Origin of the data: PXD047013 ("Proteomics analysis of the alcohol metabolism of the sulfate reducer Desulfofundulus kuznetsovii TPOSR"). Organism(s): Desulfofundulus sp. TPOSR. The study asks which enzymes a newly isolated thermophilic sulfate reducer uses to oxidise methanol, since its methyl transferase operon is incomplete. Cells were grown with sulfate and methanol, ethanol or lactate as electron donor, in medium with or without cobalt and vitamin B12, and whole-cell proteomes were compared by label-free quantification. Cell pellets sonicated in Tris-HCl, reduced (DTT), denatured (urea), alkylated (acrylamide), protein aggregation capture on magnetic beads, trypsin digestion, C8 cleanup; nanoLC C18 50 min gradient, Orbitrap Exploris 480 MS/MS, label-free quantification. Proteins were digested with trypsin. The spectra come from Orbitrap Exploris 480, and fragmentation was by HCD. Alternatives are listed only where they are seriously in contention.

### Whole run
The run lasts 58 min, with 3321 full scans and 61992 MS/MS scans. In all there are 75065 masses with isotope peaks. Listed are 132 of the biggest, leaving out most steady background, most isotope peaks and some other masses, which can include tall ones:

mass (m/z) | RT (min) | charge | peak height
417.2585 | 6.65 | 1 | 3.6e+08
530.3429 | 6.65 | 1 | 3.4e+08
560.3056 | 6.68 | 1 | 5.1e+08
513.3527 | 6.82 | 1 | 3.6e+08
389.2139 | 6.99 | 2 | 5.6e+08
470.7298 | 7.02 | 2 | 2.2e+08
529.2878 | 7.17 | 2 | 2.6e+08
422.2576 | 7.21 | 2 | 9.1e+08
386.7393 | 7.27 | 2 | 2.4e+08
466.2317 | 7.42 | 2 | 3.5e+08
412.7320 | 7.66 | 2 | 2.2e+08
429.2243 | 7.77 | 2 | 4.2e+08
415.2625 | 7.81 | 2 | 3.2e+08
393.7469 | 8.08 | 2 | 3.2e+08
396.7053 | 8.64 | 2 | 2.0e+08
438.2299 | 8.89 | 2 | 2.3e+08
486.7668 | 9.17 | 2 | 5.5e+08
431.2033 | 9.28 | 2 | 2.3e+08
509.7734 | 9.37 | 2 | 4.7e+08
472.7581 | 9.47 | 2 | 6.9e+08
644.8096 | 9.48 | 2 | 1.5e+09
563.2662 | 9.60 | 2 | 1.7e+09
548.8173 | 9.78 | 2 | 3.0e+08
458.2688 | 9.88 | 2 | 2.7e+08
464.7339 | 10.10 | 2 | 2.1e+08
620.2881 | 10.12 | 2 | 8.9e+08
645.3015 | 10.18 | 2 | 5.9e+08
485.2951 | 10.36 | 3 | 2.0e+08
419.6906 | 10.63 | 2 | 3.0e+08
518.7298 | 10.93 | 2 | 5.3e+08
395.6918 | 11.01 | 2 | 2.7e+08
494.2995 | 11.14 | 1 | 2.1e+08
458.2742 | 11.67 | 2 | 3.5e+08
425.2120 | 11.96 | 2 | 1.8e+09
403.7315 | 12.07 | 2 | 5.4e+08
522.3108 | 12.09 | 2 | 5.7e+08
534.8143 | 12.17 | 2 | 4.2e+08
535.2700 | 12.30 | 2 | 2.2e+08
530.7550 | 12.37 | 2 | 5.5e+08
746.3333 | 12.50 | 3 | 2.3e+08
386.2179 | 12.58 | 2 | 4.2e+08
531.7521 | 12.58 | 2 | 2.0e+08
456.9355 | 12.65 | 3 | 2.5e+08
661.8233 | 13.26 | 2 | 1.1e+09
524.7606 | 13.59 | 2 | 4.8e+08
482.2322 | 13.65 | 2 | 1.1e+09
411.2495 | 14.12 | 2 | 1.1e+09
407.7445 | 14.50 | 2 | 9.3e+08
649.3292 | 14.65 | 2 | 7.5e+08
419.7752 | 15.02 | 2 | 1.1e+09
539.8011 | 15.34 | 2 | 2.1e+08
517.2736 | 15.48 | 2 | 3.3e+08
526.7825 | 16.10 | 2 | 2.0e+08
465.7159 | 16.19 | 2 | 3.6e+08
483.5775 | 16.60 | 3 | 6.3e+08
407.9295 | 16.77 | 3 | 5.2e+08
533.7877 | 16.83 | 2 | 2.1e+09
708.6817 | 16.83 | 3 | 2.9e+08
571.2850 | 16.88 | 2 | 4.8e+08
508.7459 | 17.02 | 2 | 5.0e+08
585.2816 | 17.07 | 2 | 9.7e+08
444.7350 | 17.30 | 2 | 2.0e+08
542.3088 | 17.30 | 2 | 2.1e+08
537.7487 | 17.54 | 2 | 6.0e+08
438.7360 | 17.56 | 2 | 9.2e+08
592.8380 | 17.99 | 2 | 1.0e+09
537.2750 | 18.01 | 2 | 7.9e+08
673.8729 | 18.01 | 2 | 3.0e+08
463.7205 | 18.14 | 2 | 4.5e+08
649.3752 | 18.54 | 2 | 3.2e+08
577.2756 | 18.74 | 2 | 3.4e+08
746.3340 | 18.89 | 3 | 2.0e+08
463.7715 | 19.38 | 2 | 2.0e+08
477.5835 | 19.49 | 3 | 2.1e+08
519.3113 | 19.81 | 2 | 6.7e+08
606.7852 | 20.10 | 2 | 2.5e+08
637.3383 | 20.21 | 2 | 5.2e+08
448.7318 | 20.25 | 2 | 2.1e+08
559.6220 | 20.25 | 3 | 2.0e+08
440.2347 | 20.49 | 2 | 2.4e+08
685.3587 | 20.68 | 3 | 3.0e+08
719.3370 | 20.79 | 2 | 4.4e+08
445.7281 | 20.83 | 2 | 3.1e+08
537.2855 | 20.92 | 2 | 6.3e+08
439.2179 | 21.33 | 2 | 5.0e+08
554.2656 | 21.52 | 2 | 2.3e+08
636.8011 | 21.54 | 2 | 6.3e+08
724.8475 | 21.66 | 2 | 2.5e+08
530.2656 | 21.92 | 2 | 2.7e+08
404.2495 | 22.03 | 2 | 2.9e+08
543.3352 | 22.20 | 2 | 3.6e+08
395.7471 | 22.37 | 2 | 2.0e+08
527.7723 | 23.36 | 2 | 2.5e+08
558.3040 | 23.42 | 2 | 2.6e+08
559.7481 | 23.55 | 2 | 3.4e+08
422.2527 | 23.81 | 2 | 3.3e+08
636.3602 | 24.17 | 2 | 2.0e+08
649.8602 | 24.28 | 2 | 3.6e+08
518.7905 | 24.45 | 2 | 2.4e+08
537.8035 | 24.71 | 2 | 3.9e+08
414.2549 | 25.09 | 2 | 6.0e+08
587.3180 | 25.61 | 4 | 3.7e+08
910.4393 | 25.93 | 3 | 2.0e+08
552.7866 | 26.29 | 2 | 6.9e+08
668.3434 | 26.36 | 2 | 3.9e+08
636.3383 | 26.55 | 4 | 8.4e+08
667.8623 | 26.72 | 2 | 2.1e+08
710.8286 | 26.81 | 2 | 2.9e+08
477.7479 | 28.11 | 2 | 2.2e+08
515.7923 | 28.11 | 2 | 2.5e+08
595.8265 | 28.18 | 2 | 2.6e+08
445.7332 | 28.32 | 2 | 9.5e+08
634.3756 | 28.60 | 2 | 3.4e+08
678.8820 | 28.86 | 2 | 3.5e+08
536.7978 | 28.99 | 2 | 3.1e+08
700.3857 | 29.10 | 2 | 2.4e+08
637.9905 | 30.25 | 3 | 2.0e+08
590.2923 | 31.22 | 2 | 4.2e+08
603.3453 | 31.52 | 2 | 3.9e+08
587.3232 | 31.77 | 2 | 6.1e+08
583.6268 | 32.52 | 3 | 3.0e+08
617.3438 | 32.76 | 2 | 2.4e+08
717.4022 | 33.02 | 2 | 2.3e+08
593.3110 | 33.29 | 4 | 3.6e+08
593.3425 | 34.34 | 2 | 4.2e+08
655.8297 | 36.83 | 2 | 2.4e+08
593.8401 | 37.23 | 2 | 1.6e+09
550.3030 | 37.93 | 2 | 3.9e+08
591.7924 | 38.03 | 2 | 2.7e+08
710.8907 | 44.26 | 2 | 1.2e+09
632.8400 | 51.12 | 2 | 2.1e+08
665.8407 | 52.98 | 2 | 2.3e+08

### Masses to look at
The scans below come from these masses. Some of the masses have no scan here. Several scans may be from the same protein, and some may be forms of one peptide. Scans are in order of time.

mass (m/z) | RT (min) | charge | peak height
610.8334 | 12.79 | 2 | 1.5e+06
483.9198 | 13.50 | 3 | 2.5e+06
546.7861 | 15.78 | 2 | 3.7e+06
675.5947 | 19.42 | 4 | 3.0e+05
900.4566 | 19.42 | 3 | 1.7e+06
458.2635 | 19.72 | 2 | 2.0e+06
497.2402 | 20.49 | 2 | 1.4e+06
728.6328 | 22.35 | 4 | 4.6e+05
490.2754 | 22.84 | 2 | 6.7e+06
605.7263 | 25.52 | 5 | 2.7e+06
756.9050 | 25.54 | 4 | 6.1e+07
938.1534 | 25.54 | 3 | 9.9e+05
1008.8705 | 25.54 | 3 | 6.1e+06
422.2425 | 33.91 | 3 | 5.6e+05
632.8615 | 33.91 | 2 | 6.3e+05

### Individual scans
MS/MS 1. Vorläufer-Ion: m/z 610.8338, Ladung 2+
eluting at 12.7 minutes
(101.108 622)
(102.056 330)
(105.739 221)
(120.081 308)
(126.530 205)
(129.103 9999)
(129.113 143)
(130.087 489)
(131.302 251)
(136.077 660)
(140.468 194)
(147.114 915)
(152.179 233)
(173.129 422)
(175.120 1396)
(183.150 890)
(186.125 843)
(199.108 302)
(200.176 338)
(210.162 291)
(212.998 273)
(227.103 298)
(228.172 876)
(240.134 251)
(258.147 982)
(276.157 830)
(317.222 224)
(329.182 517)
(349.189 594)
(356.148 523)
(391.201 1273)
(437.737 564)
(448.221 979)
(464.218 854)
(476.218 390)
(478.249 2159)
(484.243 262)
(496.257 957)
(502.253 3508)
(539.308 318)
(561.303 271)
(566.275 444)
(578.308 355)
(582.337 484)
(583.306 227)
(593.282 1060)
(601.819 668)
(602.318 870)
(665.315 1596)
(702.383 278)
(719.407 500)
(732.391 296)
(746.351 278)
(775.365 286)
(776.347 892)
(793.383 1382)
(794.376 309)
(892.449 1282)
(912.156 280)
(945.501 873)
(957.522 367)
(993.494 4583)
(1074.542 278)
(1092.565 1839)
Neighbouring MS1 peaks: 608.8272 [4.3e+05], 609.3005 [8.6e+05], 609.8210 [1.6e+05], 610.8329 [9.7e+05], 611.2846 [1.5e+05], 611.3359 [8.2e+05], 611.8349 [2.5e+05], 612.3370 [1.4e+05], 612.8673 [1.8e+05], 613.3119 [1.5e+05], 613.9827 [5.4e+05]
Suggested sequence: KVTVQYPEEK
Confidence: 0.99
Protein: NADH-quinone oxidoreductase subunit I (SAMN02745219_02984, A0A1M6KW33, Desulfofundulus thermosubterraneus)
Matched peaks:
mz,ion
129.10,y_1-H2O+
993.49,y_8+
502.25,y_4+
1092.57,y_9+
665.32,y_5+
793.38,y_6+
892.45,y_7+
391.20,internal-VQY
258.15,y_2-H2O+
147.11,y_1+
776.35,y_6-NH3+
228.17,b_2+
945.50,b_8+
602.32,precursor-NH3++
276.16,y_2+
601.82,precursor-H2O++
136.08,imm. Y
101.11,a_1+
356.15,internal-PEE
329.18,internal-TVQ
719.41,b_6+
130.09,y_1-NH3+
200.18,a_2+
102.06,imm. E
199.11,internal-PE-CO
227.10,internal-PE
210.16,b_2-H2O+
775.37,y_6-H2O+
702.38,b_6-NH3+
1074.54,b_9+
484.24,y_4-H2O+

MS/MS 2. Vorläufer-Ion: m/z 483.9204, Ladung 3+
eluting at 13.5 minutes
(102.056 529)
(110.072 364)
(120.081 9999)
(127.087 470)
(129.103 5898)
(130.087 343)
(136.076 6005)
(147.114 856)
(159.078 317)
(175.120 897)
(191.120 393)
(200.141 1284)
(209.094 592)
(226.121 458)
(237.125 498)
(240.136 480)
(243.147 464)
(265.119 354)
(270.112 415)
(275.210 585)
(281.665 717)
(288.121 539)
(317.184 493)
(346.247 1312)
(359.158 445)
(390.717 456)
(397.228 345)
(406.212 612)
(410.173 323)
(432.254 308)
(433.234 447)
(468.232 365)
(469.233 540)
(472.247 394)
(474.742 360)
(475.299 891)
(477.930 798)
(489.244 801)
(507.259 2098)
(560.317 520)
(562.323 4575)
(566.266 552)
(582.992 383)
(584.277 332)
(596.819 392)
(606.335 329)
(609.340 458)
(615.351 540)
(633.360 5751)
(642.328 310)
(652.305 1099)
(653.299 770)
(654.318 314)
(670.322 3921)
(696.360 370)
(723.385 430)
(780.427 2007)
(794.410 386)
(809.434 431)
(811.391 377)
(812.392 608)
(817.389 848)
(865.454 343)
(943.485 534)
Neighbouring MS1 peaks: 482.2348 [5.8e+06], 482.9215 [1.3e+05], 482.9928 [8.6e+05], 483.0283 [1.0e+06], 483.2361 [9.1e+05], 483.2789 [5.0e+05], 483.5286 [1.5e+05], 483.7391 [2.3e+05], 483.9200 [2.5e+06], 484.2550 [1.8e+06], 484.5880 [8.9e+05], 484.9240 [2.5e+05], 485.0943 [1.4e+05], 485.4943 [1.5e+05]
Suggested sequence: NKYTYFASEAKK
Confidence: 0.99
Protein: Rubrerythrin (SAMN02745219_03239, A0A1M6LTK3, Desulfofundulus thermosubterraneus)
Matched peaks:
mz,ion
120.08,imm. F
136.08,imm. Y
129.10,y_1-H2O+
633.36,y_6+
562.32,y_5+
670.32,b_5+
507.26,b_4+
780.43,y_7+
346.25,y_3+
200.14,internal-AK
652.31,b_5-H2O+
147.11,y_1+
817.39,b_6+
489.24,b_4-H2O+
653.30,b_5-NH3+
281.67,y_5++
406.21,b_3+
275.21,y_2+
615.35,y_6-H2O+
288.12,internal-ASE
943.49,y_8+
102.06,imm. E
237.13,internal-YT-CO
317.18,y_6++
243.15,b_2+
226.12,b_2-NH3+
390.72,y_7++
359.16,internal-ASEA
270.11,internal-ASE-H2O
472.25,y_8++
265.12,internal-YT
130.09,y_1-NH3+
159.08,internal-AS
642.33,a_5+

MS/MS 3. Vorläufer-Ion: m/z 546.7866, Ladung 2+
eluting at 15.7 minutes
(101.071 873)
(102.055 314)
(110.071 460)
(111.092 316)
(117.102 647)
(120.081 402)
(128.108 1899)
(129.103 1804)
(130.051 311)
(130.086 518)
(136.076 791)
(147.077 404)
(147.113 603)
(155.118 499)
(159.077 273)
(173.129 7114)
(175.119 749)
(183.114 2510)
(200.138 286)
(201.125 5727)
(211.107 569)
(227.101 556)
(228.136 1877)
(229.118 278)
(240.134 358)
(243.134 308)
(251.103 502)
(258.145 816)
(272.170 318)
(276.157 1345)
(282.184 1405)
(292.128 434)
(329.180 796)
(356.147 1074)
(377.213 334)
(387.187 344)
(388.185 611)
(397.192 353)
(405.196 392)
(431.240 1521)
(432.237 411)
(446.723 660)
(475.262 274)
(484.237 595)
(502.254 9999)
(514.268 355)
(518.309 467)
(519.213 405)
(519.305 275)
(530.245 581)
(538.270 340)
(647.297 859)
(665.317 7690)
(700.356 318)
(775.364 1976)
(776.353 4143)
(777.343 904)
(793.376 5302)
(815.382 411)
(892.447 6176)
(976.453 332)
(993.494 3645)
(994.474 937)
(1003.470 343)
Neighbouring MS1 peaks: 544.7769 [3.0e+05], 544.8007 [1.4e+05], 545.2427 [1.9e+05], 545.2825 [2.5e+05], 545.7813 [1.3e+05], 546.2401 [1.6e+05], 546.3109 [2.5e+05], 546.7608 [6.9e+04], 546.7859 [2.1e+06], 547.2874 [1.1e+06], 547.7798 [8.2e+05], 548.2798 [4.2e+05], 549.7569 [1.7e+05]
Compared with scan 1, this peptide measures about 128.09 Da lighter. Shared peaks include scan 1's y_1+, y_2+, y_4+, y_5+, y_6+, y_7+ and y_8+.
Suggested sequence: VTVQYPEEK
Confidence: 0.99
Protein: NADH-quinone oxidoreductase subunit I (SAMN02745219_02984, A0A1M6KW33, Desulfofundulus thermosubterraneus)
Matched peaks:
mz,ion
502.25,y_4+
665.32,y_5+
173.13,a_2+
892.45,y_7+
201.13,b_2+
793.38,y_6+
776.35,y_6-NH3+
993.49,y_8+
183.11,b_2-H2O+
775.36,y_6-H2O+
228.14,internal-VQ
129.10,y_1-H2O+
282.18,b_3-H2O+
276.16,y_2+
356.15,internal-PEE
101.07,imm. Q
258.15,y_2-H2O+
136.08,imm. Y
446.72,y_7++
388.19,y_6-H2O++
147.11,y_1+
130.09,y_1-NH3+
292.13,internal-QY
519.21,internal-YPEE
405.20,y_3+
397.19,y_6++
387.19,y_3-H2O+
538.27,precursor-NH3++
102.06,imm. E

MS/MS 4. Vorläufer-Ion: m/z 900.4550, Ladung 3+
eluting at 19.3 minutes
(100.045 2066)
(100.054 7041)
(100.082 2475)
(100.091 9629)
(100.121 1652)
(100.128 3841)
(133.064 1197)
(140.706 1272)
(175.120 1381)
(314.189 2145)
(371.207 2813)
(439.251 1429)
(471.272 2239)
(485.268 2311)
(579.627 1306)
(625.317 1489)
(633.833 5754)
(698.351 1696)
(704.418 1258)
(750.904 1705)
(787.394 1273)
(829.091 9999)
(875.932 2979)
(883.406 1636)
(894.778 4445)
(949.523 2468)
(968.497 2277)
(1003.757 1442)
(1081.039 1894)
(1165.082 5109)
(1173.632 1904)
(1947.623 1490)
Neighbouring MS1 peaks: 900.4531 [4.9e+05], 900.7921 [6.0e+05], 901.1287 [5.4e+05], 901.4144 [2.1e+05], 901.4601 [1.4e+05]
Suggested sequence: VDRPAPEALPEEEPAEAAAERPAGAR
Confidence: 0.90
Protein: NADH-quinone oxidoreductase subunit I (SAMN02745219_02984, A0A1M6KW33, Desulfofundulus thermosubterraneus)
Matched peaks:
mz,ion
829.09,y_24+++
633.83,y_13++
1165.08,y_23++
894.78,precursor-NH3+++
875.93,y_17++
371.21,b_3+
949.52,b_9+
485.27,y_10++
471.27,y_5+
314.19,y_6++
1081.04,y_21++
698.35,y_14++
625.32,y_13-NH3++
175.12,y_1+

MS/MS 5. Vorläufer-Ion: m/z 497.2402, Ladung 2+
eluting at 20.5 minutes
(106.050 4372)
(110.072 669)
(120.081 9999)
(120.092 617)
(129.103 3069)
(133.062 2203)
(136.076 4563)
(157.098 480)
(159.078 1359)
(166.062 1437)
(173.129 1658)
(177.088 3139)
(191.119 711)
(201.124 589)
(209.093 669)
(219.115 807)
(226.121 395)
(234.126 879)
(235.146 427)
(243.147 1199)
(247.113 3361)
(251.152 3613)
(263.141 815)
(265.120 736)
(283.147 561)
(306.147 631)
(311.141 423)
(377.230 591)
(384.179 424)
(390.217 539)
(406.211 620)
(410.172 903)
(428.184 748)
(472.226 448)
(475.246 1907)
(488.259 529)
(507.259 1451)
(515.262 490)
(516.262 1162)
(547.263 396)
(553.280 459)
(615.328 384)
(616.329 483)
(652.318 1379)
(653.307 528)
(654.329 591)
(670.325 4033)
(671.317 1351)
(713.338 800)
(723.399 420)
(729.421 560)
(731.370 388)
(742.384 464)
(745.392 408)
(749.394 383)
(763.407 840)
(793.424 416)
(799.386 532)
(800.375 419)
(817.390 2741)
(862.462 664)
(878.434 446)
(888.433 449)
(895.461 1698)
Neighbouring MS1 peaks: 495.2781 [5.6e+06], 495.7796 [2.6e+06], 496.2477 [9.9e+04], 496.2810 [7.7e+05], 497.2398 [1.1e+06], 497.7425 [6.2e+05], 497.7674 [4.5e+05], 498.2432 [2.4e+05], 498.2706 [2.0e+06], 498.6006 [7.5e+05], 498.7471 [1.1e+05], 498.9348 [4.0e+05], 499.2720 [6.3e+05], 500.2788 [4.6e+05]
Relative to scan 2, this peptide measures about 456.27 Da lighter. Recurring here: scan 2's b_2+, b_3+, b_4+, b_5+ and b_6+. Shifted by that mass: scan 2's y_5+ to 106.05 (y_1+ here), y_6+ to 177.09 (y_2+ here).
Suggested sequence: NKYTYFAS
Confidence: 0.99
Protein: Rubrerythrin (SAMN02745219_03239, A0A1M6LTK3, Desulfofundulus thermosubterraneus)
Matched peaks:
mz,ion
120.08,imm. F
136.08,imm. Y
106.05,y_1+
670.33,b_5+
177.09,y_2+
817.39,b_6+
507.26,b_4+
652.32,b_5-H2O+
159.08,y_2-H2O+
243.15,b_2+
410.17,internal-YTY-H2O
219.12,internal-FA
428.18,internal-YTY
265.12,internal-YT
191.12,internal-FA-CO
306.15,y_3-H2O+
406.21,b_3+
283.15,internal-YF-CO
799.39,b_6-H2O+
888.43,b_7+
311.14,internal-YF
226.12,b_2-NH3+

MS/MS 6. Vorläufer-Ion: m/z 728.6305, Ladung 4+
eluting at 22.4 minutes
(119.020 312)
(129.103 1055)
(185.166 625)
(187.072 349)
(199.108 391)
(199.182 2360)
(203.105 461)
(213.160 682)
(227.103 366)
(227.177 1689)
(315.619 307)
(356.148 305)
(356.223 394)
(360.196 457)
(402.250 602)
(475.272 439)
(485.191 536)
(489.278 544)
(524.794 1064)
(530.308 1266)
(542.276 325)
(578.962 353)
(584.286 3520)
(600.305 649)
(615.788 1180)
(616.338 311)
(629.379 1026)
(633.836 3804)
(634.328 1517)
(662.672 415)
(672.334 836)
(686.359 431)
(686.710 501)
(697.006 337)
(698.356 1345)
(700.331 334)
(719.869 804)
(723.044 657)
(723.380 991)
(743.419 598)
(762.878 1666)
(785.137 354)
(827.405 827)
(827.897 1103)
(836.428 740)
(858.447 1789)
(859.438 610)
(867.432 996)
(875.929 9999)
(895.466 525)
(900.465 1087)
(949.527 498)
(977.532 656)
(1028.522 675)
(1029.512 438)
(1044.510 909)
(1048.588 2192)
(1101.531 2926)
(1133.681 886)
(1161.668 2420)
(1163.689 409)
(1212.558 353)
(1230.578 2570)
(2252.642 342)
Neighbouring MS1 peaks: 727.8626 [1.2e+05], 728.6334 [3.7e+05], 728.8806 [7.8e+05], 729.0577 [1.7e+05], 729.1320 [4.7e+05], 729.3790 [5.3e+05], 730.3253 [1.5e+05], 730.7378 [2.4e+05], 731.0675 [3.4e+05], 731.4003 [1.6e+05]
Against scan 4, the neutral mass is about 212.15 Da heavier. The peaks in common include scan 4's y_13++, y_14++ and y_17++. Moved by the same mass: that scan's b_9+ to 1161.67 (b_11+ here).
Suggested sequence: VLVDRPAPEALPEEEPAEAAAERPAGAR
Confidence: 0.90
Protein: NADH-quinone oxidoreductase subunit I (SAMN02745219_02984, A0A1M6KW33, Desulfofundulus thermosubterraneus)
Matched peaks:
mz,ion
875.93,y_17++
633.84,y_13++
584.29,y_17+++
1161.67,b_11+
1048.59,b_10+
762.88,y_15++
698.36,y_14++
900.47,y_26+++
524.79,b_10++
867.43,y_25+++
1133.68,a_11+
827.41,y_16++
213.16,b_2+
185.17,a_2+
489.28,b_9++
485.19,internal-PEEE
199.11,internal-PE-CO
227.10,internal-PE
356.15,internal-PEE

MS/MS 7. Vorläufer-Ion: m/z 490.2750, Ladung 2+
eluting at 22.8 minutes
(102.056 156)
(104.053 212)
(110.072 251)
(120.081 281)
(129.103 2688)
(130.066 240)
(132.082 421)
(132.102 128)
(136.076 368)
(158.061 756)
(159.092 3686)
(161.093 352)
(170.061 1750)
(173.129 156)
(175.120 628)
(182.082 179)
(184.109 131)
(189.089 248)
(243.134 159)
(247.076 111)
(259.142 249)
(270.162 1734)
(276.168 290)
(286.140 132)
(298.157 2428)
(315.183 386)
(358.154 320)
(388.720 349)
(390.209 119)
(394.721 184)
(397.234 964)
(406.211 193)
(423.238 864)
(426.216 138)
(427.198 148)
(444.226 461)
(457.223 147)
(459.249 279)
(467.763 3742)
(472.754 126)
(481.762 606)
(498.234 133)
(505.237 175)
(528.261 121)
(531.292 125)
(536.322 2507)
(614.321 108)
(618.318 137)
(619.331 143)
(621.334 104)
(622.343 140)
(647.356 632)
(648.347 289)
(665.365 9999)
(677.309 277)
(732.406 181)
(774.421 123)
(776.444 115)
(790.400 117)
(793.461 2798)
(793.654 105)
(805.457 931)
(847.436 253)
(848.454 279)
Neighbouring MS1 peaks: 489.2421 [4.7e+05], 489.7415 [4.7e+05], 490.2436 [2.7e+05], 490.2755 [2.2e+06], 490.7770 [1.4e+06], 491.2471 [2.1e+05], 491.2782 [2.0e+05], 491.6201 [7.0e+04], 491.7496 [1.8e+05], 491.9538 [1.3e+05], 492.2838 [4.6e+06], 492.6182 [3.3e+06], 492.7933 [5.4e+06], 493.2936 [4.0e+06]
Suggested sequence: WKELFTR
Confidence: 0.99
Protein: NADH-quinone oxidoreductase subunit I (SAMN02745219_02984, A0A1M6KW33, Desulfofundulus thermosubterraneus)
Matched peaks:
mz,ion
665.37,y_5+
159.09,imm. W
793.46,y_6+
536.32,y_4+
298.16,b_2-NH3+
397.23,y_6++
423.24,y_3+
647.36,y_5-H2O+
175.12,y_1+
481.76,precursor-NH3++
444.23,b_3+
315.18,b_2+
388.72,y_6-NH3++
276.17,y_2+
120.08,imm. F
259.14,y_2-NH3+
406.21,y_3-NH3+
243.13,internal-EL
102.06,imm. E
427.20,b_3-NH3+
426.22,b_3-H2O+

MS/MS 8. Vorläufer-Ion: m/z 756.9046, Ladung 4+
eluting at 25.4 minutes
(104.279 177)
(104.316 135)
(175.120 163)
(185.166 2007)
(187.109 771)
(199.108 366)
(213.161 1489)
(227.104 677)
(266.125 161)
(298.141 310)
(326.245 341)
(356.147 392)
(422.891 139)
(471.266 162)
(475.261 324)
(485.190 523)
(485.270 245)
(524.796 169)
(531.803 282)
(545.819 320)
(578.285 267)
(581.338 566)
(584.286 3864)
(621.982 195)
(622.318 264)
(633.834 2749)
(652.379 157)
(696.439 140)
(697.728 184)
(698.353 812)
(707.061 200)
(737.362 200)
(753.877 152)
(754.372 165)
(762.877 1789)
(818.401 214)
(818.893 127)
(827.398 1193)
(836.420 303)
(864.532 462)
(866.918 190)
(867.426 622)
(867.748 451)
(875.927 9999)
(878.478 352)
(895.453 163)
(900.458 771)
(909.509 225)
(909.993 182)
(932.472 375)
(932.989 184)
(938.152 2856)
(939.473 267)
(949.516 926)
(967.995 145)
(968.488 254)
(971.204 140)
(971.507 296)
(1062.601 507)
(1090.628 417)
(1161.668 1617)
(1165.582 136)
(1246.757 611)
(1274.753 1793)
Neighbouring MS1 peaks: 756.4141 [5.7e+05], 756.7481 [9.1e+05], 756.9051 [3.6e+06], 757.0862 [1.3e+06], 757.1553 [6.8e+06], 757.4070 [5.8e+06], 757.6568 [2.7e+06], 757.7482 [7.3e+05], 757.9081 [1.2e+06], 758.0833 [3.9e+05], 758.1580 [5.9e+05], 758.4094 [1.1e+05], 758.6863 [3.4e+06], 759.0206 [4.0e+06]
Relative to scan 6, this peptide measures about 113.10 Da heavier. Shared peaks include scan 6's y_13++, y_14++, y_15++, y_16++, y_17++, y_17+++, y_25+++ and y_26+++. Moved by the same mass, divided by the ion's charge: scan 6's b_9++ to 545.82 (b_10++ here), b_10+ to 1161.67 (b_11+ here), b_10++ to 581.34 (b_11++ here), b_11+ to 1274.75 (b_12+ here).
Suggested sequence: LVLVDRPAPEALPEEEPAEAAAERPAGAR
Confidence: 0.99
Protein: NADH-quinone oxidoreductase subunit I (SAMN02745219_02984, A0A1M6KW33, Desulfofundulus thermosubterraneus)
Matched peaks:
mz,ion
875.93,y_17++
584.29,y_17+++
938.15,y_27+++
633.83,y_13++
185.17,a_2+
1274.75,b_12+
762.88,y_15++
1161.67,b_11+
213.16,b_2+
827.40,y_16++
698.35,y_14++
900.46,y_26+++
227.10,internal-PE
867.43,y_25+++
1246.76,a_12+
581.34,b_11++
485.19,internal-PEEE
864.53,b_8+
1090.63,b_10+
356.15,internal-PEE
932.47,y_18++
199.11,internal-PE-CO
326.25,b_3+
545.82,b_10++
298.14,internal-APE
622.32,y_18+++ M+1
485.27,y_10++
818.40,y_16-H2O++
621.98,y_18+++
866.92,y_17-H2O++
754.37,y_15-NH3++
175.12,y_1+
471.27,y_5+
753.88,y_15-H2O++
968.00,y_19++
696.44,b_6+
422.89,y_13+++
818.89,y_16-NH3++

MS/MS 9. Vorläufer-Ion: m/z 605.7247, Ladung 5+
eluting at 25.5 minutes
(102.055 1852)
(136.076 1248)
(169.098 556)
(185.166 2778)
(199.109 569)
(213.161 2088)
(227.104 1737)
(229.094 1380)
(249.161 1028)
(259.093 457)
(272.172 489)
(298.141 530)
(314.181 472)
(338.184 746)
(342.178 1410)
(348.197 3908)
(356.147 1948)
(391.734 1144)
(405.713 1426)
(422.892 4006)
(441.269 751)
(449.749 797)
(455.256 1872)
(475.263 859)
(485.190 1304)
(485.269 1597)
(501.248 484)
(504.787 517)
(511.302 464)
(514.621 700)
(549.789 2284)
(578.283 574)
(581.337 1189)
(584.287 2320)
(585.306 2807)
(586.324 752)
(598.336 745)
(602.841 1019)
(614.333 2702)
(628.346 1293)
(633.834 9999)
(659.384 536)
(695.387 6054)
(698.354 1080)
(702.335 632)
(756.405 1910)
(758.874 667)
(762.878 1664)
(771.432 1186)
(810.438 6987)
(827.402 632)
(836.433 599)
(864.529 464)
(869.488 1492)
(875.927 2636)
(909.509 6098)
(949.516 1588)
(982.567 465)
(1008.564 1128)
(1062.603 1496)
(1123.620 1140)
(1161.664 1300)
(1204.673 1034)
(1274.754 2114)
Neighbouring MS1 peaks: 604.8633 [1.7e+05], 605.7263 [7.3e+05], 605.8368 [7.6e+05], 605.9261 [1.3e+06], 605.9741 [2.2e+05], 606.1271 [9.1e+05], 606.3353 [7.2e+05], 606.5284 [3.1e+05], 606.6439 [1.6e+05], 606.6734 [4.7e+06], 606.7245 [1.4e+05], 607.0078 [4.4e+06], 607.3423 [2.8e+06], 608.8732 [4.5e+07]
The same neutral mass as scan 8, in a different charge state and at about the same time. Recurring here: scan 8's y_10++, y_13++, y_13+++, y_14++, y_15++, y_16++, y_17++ and y_17+++.
Suggested sequence: LVLVDRPAPEALPEEEPAEAAAERPAGAR
Confidence: 0.90
Protein: NADH-quinone oxidoreductase subunit I (SAMN02745219_02984, A0A1M6KW33, Desulfofundulus thermosubterraneus)
Matched peaks:
mz,ion
633.83,y_13++
422.89,y_13+++
585.31,y_12++
185.17,a_2+
875.93,y_17++
584.29,y_17+++
549.79,y_11++
1274.75,b_12+
213.16,b_2+
356.15,internal-PEE
756.41,y_7+
102.06,imm. E
227.10,internal-PE
762.88,y_15++
485.27,y_10++
405.71,y_8-NH3++
485.19,internal-PEEE
1161.66,b_11+
581.34,b_11++
698.35,y_14++
449.75,y_9++
827.40,y_16++
199.11,internal-PE-CO
169.10,internal-PA
298.14,internal-APE
864.53,b_8+
259.09,internal-EE
Looks chimeric with: YLSHLPVVVDPSHGIGK, 3+, precursor 606.67. Ions: b_4+ 501.25, y_5+ 511.30, y_6+ 598.34, b_5+ 614.33, y_7+ 695.39, b_10+ 1123.62, y_12+ 1204.67

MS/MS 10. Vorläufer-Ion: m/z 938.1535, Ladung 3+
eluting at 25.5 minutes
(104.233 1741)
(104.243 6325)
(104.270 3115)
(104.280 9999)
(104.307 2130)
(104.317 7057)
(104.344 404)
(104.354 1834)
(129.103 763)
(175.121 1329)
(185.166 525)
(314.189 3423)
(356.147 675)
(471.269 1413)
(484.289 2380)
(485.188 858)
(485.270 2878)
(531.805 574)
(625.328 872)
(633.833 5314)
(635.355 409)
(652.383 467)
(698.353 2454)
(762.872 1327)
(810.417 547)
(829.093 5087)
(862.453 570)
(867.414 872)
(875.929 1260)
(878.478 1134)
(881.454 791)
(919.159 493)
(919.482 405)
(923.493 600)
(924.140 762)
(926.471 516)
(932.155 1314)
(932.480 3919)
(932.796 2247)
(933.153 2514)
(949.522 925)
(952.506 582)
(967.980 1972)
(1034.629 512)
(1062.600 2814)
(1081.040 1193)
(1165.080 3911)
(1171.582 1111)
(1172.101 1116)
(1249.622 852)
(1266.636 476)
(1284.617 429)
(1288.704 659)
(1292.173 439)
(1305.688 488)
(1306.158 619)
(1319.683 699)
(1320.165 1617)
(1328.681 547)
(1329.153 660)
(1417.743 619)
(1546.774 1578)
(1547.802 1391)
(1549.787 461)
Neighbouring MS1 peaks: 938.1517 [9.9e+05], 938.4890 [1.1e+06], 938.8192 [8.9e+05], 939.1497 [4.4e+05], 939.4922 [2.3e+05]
Against scan 6, the neutral mass is about 99.05 Da lighter. Shared peaks include that scan's y_13++, y_14++, y_15++ and y_17++. Moved by the same mass: scan 6's b_10+ to 949.52 (b_9+ here), b_11+ to 1062.60 (b_10+ here).
Suggested sequence: LVDRPAPEALPEEEPAEAAAERPAGAR
Confidence: 0.90
Protein: NADH-quinone oxidoreductase subunit I (SAMN02745219_02984, A0A1M6KW33, Desulfofundulus thermosubterraneus)
Matched peaks:
mz,ion
633.83,y_13++
829.09,y_24+++
932.48,y_18++
1165.08,y_23++
314.19,y_6++
485.27,y_10++
1062.60,b_10+
698.35,y_14++
484.29,b_4+
967.98,y_19++
1546.77,b_14+
471.27,y_5+
175.12,y_1+
762.87,y_15++
932.16,precursor-H2O+++
875.93,y_17++
1081.04,y_21++
878.48,b_8+
1171.58,b_22++
949.52,b_9+
867.41,y_17-NH3++
625.33,y_13-NH3++
485.19,internal-PEEE
1249.62,y_13-NH3+
881.45,y_9-NH3+
1319.68,b_26++
356.15,internal-PEE
1288.70,b_12+
1417.74,b_13+
952.51,y_10-NH3+
531.81,b_10++
810.42,y_8-NH3+
185.17,a_2+
1266.64,y_13+
652.38,b_6+
635.36,b_6-NH3+

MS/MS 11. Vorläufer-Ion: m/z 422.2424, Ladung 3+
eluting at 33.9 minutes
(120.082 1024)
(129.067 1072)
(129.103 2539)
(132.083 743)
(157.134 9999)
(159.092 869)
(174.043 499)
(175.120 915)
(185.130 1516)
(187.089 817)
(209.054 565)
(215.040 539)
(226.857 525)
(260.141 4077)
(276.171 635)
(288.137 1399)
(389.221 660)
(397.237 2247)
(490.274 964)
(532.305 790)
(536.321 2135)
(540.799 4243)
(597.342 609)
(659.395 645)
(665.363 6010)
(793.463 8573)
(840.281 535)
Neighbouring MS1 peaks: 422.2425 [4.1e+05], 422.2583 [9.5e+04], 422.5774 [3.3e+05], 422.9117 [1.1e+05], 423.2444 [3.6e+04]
Compared with scan 7, the neutral mass is about 285.17 Da heavier. Shared peaks include that scan's y_1+, y_2+, y_4+, y_5+, y_6+ and y_6++.
Suggested sequence: AITWKELFTR
Confidence: 0.99
Protein: NADH-quinone oxidoreductase subunit I (SAMN02745219_02984, A0A1M6KW33, Desulfofundulus thermosubterraneus)
Matched peaks:
mz,ion
157.13,a_2+
793.46,y_6+
665.36,y_5+
540.80,y_8++
260.14,internal-TW-CO
397.24,y_6++
536.32,y_4+
185.13,b_2+
288.14,internal-TW
120.08,imm. F
490.27,y_7++
175.12,y_1+
159.09,imm. W
276.17,y_2+
597.34,y_9++

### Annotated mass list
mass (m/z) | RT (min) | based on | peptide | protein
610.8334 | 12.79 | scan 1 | KVTVQYPEEK | NADH-quinone oxidoreductase subunit I (A0A1M6KW33)
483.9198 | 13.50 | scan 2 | NKYTYFASEAKK | Rubrerythrin (A0A1M6LTK3)
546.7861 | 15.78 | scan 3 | VTVQYPEEK | NADH-quinone oxidoreductase subunit I (A0A1M6KW33)
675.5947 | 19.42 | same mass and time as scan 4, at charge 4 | VDRPAPEALPEEEPAEAAAERPAGAR | NADH-quinone oxidoreductase subunit I (A0A1M6KW33)
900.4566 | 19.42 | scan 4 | VDRPAPEALPEEEPAEAAAERPAGAR | NADH-quinone oxidoreductase subunit I (A0A1M6KW33)
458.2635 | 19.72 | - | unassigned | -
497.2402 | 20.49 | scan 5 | NKYTYFAS | Rubrerythrin (A0A1M6LTK3)
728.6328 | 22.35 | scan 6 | VLVDRPAPEALPEEEPAEAAAERPAGAR | NADH-quinone oxidoreductase subunit I (A0A1M6KW33)
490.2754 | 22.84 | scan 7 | WKELFTR | NADH-quinone oxidoreductase subunit I (A0A1M6KW33)
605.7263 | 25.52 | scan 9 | LVLVDRPAPEALPEEEPAEAAAERPAGAR | NADH-quinone oxidoreductase subunit I (A0A1M6KW33)
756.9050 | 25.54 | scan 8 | LVLVDRPAPEALPEEEPAEAAAERPAGAR | NADH-quinone oxidoreductase subunit I (A0A1M6KW33)
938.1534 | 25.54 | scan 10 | LVDRPAPEALPEEEPAEAAAERPAGAR | NADH-quinone oxidoreductase subunit I (A0A1M6KW33)
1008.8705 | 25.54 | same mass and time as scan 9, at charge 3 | LVLVDRPAPEALPEEEPAEAAAERPAGAR | NADH-quinone oxidoreductase subunit I (A0A1M6KW33)
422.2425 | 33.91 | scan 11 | AITWKELFTR | NADH-quinone oxidoreductase subunit I (A0A1M6KW33)
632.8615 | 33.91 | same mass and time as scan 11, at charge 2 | AITWKELFTR | NADH-quinone oxidoreductase subunit I (A0A1M6KW33)

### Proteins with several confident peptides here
- Scans 1, 3, 4, 6, 7, 8, 9, 10 and 11: 8 peptides of NADH-quinone oxidoreductase subunit I (SAMN02745219_02984, A0A1M6KW33, Desulfofundulus thermosubterraneus). These scans cover residues 11-30 and 119-147 of its 165 residues.
- Scans 2 and 5: 2 peptides of Rubrerythrin (SAMN02745219_03239, A0A1M6LTK3, Desulfofundulus thermosubterraneus). These scans cover residues 25-36 of its 178 residues.